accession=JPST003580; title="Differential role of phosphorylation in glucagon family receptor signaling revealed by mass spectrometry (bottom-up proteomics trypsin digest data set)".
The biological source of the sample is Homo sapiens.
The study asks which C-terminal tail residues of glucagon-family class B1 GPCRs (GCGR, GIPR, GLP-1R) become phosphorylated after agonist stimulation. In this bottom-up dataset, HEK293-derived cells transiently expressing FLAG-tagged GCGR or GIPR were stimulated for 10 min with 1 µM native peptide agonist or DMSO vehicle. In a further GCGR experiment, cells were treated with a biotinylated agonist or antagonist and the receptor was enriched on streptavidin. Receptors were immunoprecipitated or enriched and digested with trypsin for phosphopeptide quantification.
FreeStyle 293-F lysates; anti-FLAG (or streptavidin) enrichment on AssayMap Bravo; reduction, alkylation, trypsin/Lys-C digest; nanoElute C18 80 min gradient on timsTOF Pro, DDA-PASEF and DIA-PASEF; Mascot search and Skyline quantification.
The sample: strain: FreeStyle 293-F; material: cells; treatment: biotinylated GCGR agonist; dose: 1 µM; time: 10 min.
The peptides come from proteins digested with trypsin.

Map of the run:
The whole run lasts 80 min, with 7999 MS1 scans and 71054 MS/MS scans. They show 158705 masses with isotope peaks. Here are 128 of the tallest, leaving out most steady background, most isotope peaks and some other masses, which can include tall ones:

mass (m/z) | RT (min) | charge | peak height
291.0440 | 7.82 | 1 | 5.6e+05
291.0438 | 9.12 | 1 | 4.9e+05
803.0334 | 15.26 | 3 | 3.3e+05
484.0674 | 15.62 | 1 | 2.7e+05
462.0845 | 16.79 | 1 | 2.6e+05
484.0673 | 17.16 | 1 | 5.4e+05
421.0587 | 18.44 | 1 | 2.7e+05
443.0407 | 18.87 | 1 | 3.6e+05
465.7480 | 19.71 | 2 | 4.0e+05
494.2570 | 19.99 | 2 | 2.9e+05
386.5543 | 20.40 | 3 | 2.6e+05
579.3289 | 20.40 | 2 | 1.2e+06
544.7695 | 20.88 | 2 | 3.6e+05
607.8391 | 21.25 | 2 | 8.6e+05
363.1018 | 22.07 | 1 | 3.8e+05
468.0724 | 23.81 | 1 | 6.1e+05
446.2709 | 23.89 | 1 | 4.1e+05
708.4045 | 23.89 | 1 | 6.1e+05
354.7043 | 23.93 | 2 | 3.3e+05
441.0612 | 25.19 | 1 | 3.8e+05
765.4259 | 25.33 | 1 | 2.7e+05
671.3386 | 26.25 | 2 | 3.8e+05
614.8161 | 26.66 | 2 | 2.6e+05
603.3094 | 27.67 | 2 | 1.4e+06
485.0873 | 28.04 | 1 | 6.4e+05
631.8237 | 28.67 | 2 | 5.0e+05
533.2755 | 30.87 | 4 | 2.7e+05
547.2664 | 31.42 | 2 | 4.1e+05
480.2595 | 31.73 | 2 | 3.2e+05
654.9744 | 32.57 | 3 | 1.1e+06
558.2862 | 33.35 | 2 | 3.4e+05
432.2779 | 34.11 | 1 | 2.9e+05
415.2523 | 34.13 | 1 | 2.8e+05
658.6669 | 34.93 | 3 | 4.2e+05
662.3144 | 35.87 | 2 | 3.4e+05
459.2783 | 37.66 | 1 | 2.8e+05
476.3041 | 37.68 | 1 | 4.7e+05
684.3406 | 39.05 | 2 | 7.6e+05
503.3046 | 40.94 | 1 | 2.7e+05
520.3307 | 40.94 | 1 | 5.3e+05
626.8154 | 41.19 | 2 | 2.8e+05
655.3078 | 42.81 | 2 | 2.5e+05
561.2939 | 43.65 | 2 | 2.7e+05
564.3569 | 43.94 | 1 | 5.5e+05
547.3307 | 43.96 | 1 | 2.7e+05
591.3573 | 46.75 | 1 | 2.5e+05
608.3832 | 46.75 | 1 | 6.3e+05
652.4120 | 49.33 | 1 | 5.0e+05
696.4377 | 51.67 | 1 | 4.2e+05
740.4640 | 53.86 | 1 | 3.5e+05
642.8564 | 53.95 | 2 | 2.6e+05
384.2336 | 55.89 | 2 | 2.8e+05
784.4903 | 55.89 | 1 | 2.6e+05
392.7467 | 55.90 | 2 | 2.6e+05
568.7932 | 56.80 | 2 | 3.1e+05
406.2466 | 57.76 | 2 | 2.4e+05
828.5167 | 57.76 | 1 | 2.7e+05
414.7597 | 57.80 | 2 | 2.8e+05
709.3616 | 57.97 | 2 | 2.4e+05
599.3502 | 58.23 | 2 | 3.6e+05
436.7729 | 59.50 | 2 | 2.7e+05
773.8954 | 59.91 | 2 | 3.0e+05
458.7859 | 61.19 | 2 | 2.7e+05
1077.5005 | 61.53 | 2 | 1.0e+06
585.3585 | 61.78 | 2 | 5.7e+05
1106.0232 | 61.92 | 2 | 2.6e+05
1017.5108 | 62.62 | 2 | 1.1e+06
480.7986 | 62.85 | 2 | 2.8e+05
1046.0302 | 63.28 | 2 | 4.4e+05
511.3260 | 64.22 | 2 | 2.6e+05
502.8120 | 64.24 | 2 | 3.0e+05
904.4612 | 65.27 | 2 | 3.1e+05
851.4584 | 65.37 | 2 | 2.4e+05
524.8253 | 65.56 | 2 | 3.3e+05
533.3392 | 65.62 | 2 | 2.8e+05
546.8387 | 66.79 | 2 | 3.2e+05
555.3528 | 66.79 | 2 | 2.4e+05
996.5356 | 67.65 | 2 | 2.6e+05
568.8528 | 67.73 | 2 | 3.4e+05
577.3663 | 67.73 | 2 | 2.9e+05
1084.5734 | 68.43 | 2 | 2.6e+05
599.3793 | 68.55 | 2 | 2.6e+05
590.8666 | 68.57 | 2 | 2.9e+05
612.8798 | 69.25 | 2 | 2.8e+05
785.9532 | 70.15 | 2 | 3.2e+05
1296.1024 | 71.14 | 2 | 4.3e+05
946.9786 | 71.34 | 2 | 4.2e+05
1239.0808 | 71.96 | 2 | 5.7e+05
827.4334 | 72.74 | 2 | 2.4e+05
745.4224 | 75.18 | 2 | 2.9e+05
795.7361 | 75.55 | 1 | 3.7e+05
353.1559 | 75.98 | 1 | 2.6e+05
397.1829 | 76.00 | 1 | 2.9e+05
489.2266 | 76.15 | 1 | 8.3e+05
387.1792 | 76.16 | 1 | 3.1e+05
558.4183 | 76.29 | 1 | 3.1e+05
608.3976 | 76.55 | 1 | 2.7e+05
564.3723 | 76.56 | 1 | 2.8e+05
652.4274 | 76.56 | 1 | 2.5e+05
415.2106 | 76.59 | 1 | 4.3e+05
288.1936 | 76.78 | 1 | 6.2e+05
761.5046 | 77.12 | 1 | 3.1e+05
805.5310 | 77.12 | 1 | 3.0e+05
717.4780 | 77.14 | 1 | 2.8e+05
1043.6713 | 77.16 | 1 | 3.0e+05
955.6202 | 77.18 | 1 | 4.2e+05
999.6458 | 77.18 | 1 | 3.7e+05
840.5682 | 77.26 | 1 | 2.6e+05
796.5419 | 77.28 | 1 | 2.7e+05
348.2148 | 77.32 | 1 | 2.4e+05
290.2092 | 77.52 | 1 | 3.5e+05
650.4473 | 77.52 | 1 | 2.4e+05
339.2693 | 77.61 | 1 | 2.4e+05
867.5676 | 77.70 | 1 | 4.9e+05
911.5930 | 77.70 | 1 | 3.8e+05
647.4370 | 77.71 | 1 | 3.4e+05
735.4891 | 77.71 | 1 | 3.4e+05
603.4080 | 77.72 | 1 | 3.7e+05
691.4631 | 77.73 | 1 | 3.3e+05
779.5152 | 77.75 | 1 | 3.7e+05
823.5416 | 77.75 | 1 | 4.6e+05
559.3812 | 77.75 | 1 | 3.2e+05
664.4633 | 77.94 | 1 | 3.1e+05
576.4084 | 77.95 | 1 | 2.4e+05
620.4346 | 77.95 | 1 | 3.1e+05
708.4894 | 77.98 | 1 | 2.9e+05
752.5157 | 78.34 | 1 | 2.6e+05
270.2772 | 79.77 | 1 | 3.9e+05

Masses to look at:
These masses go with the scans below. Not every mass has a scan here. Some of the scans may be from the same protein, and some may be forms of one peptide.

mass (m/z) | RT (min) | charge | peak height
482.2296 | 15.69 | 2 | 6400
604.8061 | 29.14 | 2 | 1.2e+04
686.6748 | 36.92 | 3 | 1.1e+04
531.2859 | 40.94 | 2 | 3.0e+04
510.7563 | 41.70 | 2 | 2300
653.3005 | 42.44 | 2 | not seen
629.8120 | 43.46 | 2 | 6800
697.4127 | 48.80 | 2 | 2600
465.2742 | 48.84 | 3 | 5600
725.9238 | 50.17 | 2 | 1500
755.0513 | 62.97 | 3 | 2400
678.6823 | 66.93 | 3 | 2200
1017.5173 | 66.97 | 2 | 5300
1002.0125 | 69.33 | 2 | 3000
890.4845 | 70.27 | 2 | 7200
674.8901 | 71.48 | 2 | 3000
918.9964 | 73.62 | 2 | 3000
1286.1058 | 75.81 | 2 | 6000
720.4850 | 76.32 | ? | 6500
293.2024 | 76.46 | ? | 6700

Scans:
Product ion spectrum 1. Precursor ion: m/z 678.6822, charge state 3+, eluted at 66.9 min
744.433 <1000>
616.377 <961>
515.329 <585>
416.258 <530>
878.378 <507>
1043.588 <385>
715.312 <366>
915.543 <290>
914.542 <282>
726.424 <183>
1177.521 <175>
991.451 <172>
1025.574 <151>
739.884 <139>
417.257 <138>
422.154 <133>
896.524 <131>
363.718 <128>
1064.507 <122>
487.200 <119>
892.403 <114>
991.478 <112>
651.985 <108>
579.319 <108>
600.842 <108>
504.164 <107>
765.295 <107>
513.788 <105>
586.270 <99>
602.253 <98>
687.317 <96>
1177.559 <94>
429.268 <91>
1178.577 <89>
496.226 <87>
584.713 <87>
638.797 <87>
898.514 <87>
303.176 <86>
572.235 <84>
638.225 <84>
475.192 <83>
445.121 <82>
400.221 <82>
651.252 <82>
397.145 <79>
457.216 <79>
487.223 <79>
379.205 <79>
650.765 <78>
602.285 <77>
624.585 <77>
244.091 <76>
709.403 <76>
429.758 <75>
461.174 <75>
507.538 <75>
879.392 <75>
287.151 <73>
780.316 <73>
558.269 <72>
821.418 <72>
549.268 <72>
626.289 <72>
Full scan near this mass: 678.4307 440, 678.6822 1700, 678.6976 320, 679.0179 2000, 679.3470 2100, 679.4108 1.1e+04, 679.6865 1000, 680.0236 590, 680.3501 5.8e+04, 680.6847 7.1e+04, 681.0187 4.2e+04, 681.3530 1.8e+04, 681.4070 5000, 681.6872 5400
Sequences that fit: {"VLDEEEYIEGLQTVIQR": "confident"}
Source protein: Splicing factor ESS-2 homolog (ESS2, Q96DF8)
Assigned peaks:
- y2, 303.176
- y6-H2O²⁺, 363.718
- int GLQT, 400.221
- y3, 416.258
- int EEY, 422.154
- y7²⁺, 429.268
- int LDEE, 487.200
- y9-NH3²⁺, 513.788
- y4, 515.329
- b5, 586.270
- y5, 616.377
- a6, 687.317
- b6, 715.312
- y6-H2O, 726.424
- y6, 744.433
- b7, 878.378
- y8-H2O, 896.524
- y8, 914.542
- y8 isotope, 915.543
- b8, 991.451
- y9-H2O, 1025.574
- y9, 1043.588
- b10, 1177.521

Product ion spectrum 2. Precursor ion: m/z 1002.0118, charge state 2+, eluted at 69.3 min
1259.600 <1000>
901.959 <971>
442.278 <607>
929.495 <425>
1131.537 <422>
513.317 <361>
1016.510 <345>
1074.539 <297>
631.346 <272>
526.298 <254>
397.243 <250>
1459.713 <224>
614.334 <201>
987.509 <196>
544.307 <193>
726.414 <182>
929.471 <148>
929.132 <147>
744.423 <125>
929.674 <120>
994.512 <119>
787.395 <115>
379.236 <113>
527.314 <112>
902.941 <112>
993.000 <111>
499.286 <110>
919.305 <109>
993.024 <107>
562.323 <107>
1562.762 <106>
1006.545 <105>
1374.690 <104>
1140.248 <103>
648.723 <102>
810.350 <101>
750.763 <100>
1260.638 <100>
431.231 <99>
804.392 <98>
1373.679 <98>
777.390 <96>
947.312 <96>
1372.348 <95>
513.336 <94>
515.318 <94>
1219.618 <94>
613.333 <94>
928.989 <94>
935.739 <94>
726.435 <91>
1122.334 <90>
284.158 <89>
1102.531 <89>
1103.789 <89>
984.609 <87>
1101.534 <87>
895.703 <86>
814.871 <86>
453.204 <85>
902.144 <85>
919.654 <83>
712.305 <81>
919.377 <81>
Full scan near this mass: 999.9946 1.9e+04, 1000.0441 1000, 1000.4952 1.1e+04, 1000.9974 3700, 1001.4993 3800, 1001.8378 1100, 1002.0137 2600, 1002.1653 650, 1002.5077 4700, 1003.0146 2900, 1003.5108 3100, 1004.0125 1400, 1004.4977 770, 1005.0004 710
Sequences that fit: {"SLPVFSIQDSPFGDAPLGR": "confident"}
Source protein: Proline and serine-rich protein 3 (PROSER3, Q2NL68)
Assigned peaks:
- b4-H2O, 379.236
- b4, 397.243
- int PVFS, 431.231
- y4, 442.278
- y5, 513.317
- b5-H2O, 526.298
- b5, 544.307
- b6-H2O, 613.333
- b6, 631.346
- b7-H2O, 726.414
- b7, 744.423
- y17²⁺, 901.959
- y9, 929.495
- b9, 987.509
- prec-H2O²⁺, 993.000
- y10, 1016.510
- b10, 1074.539
- y11, 1131.537
- y12, 1259.600
- y14, 1459.713

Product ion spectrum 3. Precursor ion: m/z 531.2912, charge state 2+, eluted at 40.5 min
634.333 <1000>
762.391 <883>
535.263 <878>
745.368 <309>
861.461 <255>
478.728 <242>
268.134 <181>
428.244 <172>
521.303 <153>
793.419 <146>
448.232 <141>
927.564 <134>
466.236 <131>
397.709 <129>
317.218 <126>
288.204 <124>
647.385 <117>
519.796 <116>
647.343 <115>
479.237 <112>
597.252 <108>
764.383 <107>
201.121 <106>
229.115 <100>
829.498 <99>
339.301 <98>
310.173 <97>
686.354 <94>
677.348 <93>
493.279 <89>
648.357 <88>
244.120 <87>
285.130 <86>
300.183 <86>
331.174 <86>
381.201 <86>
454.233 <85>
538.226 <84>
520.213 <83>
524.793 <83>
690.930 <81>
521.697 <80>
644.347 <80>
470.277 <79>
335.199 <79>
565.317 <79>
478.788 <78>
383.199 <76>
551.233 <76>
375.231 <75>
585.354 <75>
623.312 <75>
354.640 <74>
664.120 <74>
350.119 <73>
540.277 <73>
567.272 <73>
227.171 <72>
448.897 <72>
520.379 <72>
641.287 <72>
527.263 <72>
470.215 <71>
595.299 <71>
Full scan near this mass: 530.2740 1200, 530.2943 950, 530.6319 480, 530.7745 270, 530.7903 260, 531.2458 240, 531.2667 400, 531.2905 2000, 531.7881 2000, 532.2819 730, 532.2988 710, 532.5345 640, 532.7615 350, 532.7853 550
Sequences that fit: {"SLVQVSC(+57.02)LR": "confident"}
Source protein: Mitochondrial inner membrane protein OXA1L (OXA1L, Q15070)
Assigned peaks:
- b2, 201.121
- y4²⁺, 268.134
- y2, 288.204
- b4, 428.244
- y3, 448.232
- y4, 535.263
- y5, 634.333
- y6-NH3, 745.368
- y6, 762.391
- y7, 861.461

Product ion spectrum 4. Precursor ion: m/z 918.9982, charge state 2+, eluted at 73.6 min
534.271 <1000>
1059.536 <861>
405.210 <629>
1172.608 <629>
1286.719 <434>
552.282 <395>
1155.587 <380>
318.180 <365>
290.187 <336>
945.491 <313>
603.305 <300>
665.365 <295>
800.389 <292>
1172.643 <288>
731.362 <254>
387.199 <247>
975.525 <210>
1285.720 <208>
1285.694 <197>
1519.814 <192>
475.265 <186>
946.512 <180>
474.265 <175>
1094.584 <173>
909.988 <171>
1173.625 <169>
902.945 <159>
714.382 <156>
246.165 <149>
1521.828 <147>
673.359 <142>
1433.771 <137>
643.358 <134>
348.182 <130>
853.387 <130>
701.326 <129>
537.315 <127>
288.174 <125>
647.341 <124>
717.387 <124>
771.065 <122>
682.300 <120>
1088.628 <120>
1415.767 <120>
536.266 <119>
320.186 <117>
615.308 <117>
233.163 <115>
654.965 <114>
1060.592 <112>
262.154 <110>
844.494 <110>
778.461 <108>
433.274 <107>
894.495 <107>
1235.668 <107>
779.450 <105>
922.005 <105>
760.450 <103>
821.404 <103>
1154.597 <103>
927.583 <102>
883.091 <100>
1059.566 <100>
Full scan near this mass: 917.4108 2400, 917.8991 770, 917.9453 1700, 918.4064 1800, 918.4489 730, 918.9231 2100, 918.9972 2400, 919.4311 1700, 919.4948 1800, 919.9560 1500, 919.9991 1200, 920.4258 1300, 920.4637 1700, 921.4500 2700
Sequences that fit: {"(+57.02)-IFSFLLNTLQENVNK": "leaning"}
Source protein: Exportin-5 (XPO5, Q9HAV4), if the peptide is right
Assigned peaks:
- a2, 290.187
- b2, 318.180
- b3-H2O, 387.199
- b3, 405.210
- y4, 474.265
- b4-H2O, 534.271
- b4, 552.282
- y5, 603.305
- y11²⁺, 643.358
- b5, 665.365
- y6, 731.362
- b6-H2O, 760.450
- b6, 778.461
- prec-H2O²⁺, 909.988
- y8, 945.491
- b8-H2O, 975.525
- y9, 1059.536
- b9-H2O, 1088.628
- y10-H2O, 1154.597
- y10-NH3, 1155.587
- y10, 1172.643
- y11, 1285.720
- y12-NH3, 1415.767
- y13, 1519.814

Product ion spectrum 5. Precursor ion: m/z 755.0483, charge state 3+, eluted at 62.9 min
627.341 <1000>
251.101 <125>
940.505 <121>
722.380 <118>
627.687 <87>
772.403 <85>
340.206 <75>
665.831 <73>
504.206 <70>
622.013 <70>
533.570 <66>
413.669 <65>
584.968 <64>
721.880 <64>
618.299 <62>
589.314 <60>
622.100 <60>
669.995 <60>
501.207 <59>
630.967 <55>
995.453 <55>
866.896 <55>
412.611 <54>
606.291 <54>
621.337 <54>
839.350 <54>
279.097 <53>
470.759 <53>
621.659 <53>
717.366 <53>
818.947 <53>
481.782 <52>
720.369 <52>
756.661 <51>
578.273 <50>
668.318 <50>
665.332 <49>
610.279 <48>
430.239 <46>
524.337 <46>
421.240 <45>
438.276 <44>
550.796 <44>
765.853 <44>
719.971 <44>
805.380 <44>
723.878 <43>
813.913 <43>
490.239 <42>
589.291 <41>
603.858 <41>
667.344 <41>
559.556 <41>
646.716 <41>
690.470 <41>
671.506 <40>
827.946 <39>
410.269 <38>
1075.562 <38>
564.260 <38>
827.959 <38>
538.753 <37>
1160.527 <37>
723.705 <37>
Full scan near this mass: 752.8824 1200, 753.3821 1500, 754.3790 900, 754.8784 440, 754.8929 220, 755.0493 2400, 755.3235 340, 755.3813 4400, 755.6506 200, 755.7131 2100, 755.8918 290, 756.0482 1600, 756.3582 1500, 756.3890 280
Sequences that fit: {"DYPQLVLPNFDMLYNH(+57.02)VK": "doubtful"}
Source protein: Exportin-5 (XPO5, Q9HAV4), if the peptide is right
Assigned peaks:
- a2, 251.101
- b2, 279.097
- b4, 504.206
- y8²⁺, 538.753
- y5, 717.366

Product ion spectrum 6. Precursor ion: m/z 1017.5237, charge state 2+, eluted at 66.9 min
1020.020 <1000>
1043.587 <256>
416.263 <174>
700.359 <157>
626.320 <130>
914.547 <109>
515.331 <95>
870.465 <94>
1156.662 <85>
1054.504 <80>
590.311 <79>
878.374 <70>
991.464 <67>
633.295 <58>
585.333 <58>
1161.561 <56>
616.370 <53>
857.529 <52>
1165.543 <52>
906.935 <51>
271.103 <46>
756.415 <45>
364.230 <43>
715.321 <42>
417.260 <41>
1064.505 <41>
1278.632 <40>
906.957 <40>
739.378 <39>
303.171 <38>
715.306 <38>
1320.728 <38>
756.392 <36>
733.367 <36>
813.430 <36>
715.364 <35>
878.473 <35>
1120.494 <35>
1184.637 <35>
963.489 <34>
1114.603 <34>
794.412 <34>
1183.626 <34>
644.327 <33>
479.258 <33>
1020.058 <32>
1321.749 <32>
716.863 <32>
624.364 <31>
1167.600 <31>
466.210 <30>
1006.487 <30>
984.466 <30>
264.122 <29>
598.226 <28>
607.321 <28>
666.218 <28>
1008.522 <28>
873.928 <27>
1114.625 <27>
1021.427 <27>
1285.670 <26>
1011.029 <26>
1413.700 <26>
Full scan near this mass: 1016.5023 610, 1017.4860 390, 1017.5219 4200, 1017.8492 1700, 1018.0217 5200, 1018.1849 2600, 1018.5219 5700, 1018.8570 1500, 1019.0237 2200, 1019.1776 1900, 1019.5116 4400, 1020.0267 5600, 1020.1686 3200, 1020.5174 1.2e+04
The same neutral mass as scan 1, in a different charge state and at about the same time. Shared peaks include that scan's b6, b7, b8, y3, y4, y5, y8 and y9.
Sequences that fit: {"VLDEEEYIEGLQTVIQR": "confident"}
Source protein: Splicing factor ESS-2 homolog (ESS2, Q96DF8)
Assigned peaks:
- y3, 416.263
- y4, 515.331
- y5, 616.370
- b6, 715.321
- y7, 857.529
- b7, 878.374
- y8, 914.547
- b8, 991.464
- prec-H2O²⁺, 1008.522
- y9, 1043.587
- b9, 1120.494
- y10, 1156.662

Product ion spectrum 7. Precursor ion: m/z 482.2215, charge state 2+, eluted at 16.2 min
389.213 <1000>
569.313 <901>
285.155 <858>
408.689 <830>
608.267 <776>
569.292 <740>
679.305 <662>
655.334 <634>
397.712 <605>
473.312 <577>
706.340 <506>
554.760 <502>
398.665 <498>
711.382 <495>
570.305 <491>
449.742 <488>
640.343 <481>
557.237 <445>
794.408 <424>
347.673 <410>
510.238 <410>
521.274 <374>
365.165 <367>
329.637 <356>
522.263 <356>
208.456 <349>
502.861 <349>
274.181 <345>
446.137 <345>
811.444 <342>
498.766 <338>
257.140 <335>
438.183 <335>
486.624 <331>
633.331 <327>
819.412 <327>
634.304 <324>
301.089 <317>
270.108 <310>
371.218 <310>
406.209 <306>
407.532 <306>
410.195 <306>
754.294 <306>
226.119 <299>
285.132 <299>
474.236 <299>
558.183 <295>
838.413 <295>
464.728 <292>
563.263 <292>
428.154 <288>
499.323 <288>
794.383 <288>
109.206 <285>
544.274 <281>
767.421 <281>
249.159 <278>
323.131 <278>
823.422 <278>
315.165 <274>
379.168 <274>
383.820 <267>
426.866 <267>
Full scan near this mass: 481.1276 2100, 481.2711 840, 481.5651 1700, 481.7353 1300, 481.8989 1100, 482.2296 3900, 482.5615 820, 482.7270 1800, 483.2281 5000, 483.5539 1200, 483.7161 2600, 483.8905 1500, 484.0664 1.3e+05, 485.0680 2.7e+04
Sequences that fit: {"FHADSVC(+57.02)K": "fairly confident"}
Source protein: DET1- and DDB1-associated protein 1 (DDA1, Q9BW61)
Assigned peaks:
- a2, 257.140
- b2, 285.132
- y3, 406.209
- y7²⁺, 408.689
- y5, 608.267
- y6, 679.305

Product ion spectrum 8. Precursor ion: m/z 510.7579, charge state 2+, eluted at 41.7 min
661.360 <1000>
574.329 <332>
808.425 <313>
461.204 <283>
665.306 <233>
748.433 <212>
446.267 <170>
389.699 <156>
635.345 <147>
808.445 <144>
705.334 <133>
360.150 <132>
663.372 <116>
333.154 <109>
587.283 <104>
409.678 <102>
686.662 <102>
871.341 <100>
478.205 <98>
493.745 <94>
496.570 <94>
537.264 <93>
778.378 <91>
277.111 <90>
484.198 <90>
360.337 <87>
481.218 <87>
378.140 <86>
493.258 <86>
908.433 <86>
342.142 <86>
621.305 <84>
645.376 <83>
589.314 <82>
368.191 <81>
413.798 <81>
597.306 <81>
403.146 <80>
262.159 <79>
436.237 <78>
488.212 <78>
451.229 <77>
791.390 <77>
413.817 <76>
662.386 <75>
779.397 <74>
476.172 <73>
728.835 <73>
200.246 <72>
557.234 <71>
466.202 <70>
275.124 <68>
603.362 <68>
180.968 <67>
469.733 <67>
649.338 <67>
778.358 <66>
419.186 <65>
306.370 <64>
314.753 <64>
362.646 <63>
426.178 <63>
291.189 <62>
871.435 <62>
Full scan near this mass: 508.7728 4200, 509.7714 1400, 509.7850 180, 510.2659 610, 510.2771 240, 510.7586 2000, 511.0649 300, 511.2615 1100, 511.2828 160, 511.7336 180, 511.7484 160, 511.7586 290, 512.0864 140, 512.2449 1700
Sequences that fit: {"DPFSQALSR": "confident"}
Source protein: Splicing factor ESS-2 homolog (ESS2, Q96DF8)
Assigned peaks:
- b3-H2O, 342.142
- b3, 360.150
- y4, 446.267
- b5-H2O, 557.234
- y5, 574.329
- y6, 661.360
- y7-NH3, 791.390
- y7, 808.425

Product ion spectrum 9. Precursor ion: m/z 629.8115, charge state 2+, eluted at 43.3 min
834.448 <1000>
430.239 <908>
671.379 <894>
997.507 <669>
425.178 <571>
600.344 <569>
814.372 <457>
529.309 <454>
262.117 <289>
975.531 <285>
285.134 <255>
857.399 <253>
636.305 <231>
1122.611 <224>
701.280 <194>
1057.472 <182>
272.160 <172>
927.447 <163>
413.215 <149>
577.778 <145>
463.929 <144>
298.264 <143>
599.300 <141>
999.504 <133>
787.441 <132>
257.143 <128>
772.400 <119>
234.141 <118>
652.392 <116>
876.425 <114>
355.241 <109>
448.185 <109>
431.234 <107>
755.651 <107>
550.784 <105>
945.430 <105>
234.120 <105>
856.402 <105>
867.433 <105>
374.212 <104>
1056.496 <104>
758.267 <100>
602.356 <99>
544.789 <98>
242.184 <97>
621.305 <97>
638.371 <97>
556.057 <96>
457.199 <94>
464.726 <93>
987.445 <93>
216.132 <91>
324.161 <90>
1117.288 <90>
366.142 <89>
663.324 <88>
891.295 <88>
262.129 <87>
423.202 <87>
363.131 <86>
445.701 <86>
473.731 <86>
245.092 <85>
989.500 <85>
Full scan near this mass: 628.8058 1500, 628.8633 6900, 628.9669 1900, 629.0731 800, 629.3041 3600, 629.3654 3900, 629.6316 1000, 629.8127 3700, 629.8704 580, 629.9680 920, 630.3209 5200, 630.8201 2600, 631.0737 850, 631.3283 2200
Sequences that fit: {"NFYYAAVPSAR": "confident"}
Source protein: Polypeptide N-acetylgalactosaminyltransferase 2 (GALNT2, Q10471)
Assigned peaks:
- a2, 234.120
- b2-NH3, 245.092
- b2, 262.117
- y4-NH3, 413.215
- b3, 425.178
- y4, 430.239
- y5, 529.309
- y6, 600.344
- prec-NH3²⁺, 621.305
- y7, 671.379
- y8, 834.448
- y9, 997.507

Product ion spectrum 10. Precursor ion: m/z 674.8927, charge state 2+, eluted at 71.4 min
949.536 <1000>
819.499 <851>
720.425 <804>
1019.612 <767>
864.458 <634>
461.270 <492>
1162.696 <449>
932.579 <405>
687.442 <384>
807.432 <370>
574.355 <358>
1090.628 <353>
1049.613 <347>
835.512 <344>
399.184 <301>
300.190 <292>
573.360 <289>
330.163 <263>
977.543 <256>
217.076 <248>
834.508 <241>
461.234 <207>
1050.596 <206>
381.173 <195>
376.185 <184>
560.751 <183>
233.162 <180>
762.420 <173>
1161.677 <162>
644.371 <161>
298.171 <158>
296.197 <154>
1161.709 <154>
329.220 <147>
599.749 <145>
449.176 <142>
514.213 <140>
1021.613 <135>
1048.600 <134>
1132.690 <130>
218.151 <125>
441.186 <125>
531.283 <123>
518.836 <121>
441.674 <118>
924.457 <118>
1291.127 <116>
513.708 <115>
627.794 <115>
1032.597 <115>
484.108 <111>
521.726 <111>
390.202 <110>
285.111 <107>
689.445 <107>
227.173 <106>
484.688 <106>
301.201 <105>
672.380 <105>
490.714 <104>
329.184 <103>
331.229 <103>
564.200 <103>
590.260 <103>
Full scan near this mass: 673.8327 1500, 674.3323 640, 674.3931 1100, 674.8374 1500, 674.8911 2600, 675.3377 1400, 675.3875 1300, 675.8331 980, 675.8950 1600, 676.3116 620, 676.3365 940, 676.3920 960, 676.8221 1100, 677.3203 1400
Sequences that fit: {"SEISLVFEIALK": "confident"}
Source protein: Double-stranded RNA-binding protein Staufen homolog 2 (STAU2, Q9NUL3)
Assigned peaks:
- int SLV, 300.190
- b3, 330.163
- y3, 331.229
- int VFE, 376.185
- int FEI, 390.202
- b4-H2O, 399.184
- int FEIA, 461.234
- y5, 573.360
- y6, 720.425
- y7, 819.499
- y8, 932.579
- y9, 1019.612
- y10, 1132.690

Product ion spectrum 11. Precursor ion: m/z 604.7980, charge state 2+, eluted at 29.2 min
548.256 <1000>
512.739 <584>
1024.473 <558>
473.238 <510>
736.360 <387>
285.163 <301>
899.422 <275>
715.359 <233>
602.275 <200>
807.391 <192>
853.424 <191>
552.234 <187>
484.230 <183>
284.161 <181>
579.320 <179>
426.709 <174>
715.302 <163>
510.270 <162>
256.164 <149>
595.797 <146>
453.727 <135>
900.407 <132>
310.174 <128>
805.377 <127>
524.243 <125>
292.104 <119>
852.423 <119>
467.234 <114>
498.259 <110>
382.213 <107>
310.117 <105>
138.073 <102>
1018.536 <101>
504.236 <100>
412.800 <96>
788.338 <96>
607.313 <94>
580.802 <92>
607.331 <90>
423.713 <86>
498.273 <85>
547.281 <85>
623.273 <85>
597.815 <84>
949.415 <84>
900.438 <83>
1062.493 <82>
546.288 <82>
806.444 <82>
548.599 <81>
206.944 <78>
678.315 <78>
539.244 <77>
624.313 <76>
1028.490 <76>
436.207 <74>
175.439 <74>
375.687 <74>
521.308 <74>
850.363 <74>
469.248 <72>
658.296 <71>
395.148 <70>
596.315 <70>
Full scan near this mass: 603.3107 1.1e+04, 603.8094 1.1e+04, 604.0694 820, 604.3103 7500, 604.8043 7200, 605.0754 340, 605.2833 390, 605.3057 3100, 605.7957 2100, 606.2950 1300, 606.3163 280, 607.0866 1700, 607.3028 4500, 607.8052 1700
Sequences that fit: {"LAGDHIEYYK": "confident"}
Source protein: Mitochondrial inner membrane protein OXA1L (OXA1L, Q15070)
Assigned peaks:
- y2, 310.174
- y6²⁺, 426.709
- y3, 473.238
- y7²⁺, 484.230
- y8²⁺, 512.739
- y9-H2O²⁺, 539.244
- y9²⁺, 548.256
- a6, 579.320
- prec-H2O²⁺, 595.797
- y4, 602.275
- b6, 607.313
- y5, 715.359
- b7, 736.360
- y6, 852.423
- b8, 899.422
- y8, 1024.473
- b9, 1062.493

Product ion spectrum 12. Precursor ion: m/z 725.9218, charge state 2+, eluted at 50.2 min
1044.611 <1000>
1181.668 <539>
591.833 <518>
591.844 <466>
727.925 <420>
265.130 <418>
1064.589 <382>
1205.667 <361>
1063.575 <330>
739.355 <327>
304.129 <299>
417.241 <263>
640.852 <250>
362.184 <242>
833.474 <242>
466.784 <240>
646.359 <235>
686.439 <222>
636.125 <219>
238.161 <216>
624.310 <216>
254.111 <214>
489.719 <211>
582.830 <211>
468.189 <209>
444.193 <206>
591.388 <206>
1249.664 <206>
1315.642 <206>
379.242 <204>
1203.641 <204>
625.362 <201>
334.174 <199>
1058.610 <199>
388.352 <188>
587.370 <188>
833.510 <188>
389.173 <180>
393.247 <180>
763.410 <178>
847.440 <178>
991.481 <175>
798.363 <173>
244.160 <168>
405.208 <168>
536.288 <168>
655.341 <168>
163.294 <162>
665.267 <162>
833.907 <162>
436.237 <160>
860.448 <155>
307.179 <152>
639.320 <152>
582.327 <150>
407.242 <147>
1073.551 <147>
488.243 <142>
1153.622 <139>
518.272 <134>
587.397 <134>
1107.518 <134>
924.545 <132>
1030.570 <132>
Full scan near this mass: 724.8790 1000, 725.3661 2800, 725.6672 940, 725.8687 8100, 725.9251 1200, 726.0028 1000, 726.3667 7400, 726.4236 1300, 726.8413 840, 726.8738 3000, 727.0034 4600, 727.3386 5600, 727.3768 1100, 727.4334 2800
Sequences that fit: not identified

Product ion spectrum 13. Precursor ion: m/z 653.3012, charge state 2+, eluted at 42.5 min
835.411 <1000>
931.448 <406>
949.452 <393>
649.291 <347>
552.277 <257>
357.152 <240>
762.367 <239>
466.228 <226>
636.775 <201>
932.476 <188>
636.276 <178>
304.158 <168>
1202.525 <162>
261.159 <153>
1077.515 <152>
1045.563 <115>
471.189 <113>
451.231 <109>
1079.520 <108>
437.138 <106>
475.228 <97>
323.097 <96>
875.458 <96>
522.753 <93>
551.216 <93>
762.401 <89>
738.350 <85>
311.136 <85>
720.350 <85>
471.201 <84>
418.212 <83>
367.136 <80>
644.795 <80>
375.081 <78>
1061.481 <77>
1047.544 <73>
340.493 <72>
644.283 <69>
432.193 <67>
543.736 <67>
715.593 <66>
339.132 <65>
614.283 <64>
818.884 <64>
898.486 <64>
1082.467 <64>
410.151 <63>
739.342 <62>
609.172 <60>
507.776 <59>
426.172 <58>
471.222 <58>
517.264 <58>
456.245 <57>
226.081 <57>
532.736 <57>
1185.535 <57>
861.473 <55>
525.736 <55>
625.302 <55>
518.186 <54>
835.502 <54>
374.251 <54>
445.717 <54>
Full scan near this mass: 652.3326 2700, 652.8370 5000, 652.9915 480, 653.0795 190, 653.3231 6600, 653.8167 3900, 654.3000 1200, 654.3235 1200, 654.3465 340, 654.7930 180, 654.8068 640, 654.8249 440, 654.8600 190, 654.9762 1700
Sequences that fit: {"NNQNPWTFER": "confident"}
Source protein: Large ribosomal subunit protein uL16m (MRPL16, Q9NX20)
Assigned peaks:
- y2, 304.158
- b3, 357.152
- y6²⁺, 418.212
- y3, 451.231
- y7-H2O²⁺, 466.228
- b4, 471.189
- y7²⁺, 475.228
- b5-NH3, 551.216
- y4, 552.277
- prec-NH3²⁺, 644.795
- y5-H2O, 720.350
- y5, 738.350
- y6, 835.411
- y7-H2O, 931.448
- y7, 949.452
- y8, 1077.515

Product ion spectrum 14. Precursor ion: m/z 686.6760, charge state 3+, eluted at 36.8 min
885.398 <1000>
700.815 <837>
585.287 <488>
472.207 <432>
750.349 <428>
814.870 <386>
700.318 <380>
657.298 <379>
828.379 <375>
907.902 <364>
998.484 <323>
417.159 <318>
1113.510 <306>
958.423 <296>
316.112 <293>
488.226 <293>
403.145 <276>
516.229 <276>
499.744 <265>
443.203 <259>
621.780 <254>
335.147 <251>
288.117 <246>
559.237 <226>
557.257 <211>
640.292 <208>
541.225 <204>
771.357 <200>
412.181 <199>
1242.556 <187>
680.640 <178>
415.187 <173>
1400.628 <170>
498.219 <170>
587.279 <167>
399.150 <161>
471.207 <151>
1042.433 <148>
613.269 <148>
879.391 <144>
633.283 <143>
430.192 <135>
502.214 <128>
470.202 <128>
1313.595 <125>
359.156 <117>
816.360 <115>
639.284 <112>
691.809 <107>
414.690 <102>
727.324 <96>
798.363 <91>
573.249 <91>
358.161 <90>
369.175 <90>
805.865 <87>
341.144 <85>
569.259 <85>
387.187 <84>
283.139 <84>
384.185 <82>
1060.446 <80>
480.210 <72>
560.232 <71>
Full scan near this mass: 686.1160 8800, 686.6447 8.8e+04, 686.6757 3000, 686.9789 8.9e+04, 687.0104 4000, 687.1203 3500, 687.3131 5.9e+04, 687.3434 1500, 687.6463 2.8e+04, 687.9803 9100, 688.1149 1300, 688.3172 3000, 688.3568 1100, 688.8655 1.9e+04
Sequences that fit: none found

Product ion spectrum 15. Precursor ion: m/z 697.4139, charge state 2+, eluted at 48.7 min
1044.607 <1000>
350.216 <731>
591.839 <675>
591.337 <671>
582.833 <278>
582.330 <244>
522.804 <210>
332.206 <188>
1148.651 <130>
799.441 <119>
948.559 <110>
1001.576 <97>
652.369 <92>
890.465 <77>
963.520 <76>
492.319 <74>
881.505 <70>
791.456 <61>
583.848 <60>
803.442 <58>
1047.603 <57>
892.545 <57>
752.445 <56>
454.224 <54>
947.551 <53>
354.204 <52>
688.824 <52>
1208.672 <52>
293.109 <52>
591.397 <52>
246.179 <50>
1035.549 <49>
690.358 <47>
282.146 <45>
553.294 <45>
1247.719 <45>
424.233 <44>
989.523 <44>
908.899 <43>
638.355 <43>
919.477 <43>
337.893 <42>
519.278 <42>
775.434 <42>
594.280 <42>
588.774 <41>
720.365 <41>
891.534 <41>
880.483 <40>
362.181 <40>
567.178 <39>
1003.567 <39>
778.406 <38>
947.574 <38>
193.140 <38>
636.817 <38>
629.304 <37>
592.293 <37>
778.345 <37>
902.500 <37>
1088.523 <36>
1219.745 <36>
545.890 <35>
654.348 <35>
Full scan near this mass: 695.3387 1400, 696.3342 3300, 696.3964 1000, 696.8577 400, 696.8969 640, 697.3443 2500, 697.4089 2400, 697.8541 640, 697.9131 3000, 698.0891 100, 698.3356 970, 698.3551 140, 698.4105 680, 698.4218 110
Sequences that fit: {"LVHPGVAEVVFVK": "confident"}
Source protein: Polymerase delta-interacting protein 3 (POLDIP3, Q9BY77)
Assigned peaks:
- y2, 246.179
- b3-H2O, 332.206
- b3, 350.216
- y4, 492.319
- y10²⁺, 522.804
- int PGVAEV, 553.294
- y11-H2O²⁺, 582.330
- y11-NH3²⁺, 582.833
- y11²⁺, 591.337
- y5, 591.397
- y11²⁺ isotope, 591.839
- y7, 791.456
- b8, 803.442
- b9, 902.500
- y9, 947.551
- b10, 1001.576
- y10, 1044.607
- b11, 1148.651
- b12, 1247.719

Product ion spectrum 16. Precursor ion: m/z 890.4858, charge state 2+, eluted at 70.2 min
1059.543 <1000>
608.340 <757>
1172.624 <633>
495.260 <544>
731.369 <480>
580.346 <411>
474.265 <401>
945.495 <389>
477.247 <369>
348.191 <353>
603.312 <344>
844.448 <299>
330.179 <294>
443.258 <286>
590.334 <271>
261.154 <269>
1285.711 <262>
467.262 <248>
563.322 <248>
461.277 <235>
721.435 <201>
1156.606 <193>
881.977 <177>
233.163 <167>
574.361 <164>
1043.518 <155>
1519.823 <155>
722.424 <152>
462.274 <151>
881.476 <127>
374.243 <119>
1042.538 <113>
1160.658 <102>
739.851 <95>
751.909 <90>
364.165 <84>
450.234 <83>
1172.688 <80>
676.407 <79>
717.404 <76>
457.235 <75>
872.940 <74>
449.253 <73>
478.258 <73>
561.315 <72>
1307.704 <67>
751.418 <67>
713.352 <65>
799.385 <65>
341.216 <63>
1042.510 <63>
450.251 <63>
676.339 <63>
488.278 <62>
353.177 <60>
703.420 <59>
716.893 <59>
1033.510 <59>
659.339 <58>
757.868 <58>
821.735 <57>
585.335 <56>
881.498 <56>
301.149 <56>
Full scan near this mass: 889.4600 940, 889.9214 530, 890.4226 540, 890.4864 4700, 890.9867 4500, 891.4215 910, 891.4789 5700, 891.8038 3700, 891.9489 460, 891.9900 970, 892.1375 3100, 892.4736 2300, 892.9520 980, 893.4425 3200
Sequences that fit: {"IFSFLLNTLQENVNK": "confident"}
Source protein: Exportin-5 (XPO5, Q9HAV4)
Assigned peaks:
- a2, 233.163
- y2, 261.154
- b3-H2O, 330.179
- int LLN, 341.216
- b3, 348.191
- int FLL, 374.243
- y4-NH3, 457.235
- int SFLL, 461.277
- a4, 467.262
- y4, 474.265
- b4-H2O, 477.247
- b4, 495.260
- a5, 580.346
- b5-H2O, 590.334
- y5, 603.312
- b5, 608.340
- b6-H2O, 703.420
- y6-H2O, 713.352
- y12²⁺, 716.893
- b6, 721.435
- y6, 731.369
- y13-H2O²⁺, 751.418
- y13-NH3²⁺, 751.909
- y7, 844.448
- prec-H2O²⁺, 881.476
- prec-NH3²⁺, 881.977
- y8, 945.495
- y9-NH3, 1042.510
- y9, 1059.543
- b10-NH3, 1160.658
- y10, 1172.624
- y11, 1285.711
- b13, 1519.823

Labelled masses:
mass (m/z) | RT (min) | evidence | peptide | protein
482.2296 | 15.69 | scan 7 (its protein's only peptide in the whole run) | FHADSVC(+57.02)K | DDA1 (rests on one peptide)
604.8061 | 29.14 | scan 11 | LAGDHIEYYK | OXA1L
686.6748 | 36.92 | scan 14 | unlabelled | -
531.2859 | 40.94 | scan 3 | SLVQVSC(+57.02)LR | OXA1L
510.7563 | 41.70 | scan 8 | DPFSQALSR | ESS2
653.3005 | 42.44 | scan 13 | NNQNPWTFER | MRPL16
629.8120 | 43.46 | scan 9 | NFYYAAVPSAR | GALNT2
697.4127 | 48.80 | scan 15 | LVHPGVAEVVFVK | POLDIP3
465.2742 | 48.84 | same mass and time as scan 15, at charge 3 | LVHPGVAEVVFVK | POLDIP3
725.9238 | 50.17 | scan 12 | unlabelled | -
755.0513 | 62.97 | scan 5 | DYPQLVLPNFDMLYNH(+57.02)VK (only a guess) | XPO5, if the peptide is right
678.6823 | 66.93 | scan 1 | VLDEEEYIEGLQTVIQR | ESS2
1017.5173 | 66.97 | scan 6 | VLDEEEYIEGLQTVIQR | ESS2
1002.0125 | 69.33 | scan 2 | SLPVFSIQDSPFGDAPLGR | PROSER3
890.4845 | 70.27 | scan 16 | IFSFLLNTLQENVNK | XPO5
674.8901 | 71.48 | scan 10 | SEISLVFEIALK | STAU2
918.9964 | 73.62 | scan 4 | (+57.02)-IFSFLLNTLQENVNK (uncertain) | XPO5, if the peptide is right
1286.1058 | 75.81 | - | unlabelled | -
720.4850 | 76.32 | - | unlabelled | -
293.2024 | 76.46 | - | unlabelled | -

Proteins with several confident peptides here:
- Scans 1, 6 and 8: 2 peptides of Splicing factor ESS-2 homolog (ESS2, Q96DF8). These scans cover residues 37-53 and 254-262 of its 476 residues.
- Scans 3 and 11: 2 peptides of Mitochondrial inner membrane protein OXA1L (OXA1L, Q15070). These scans cover residues 188-197 and 326-334 of its 435 residues.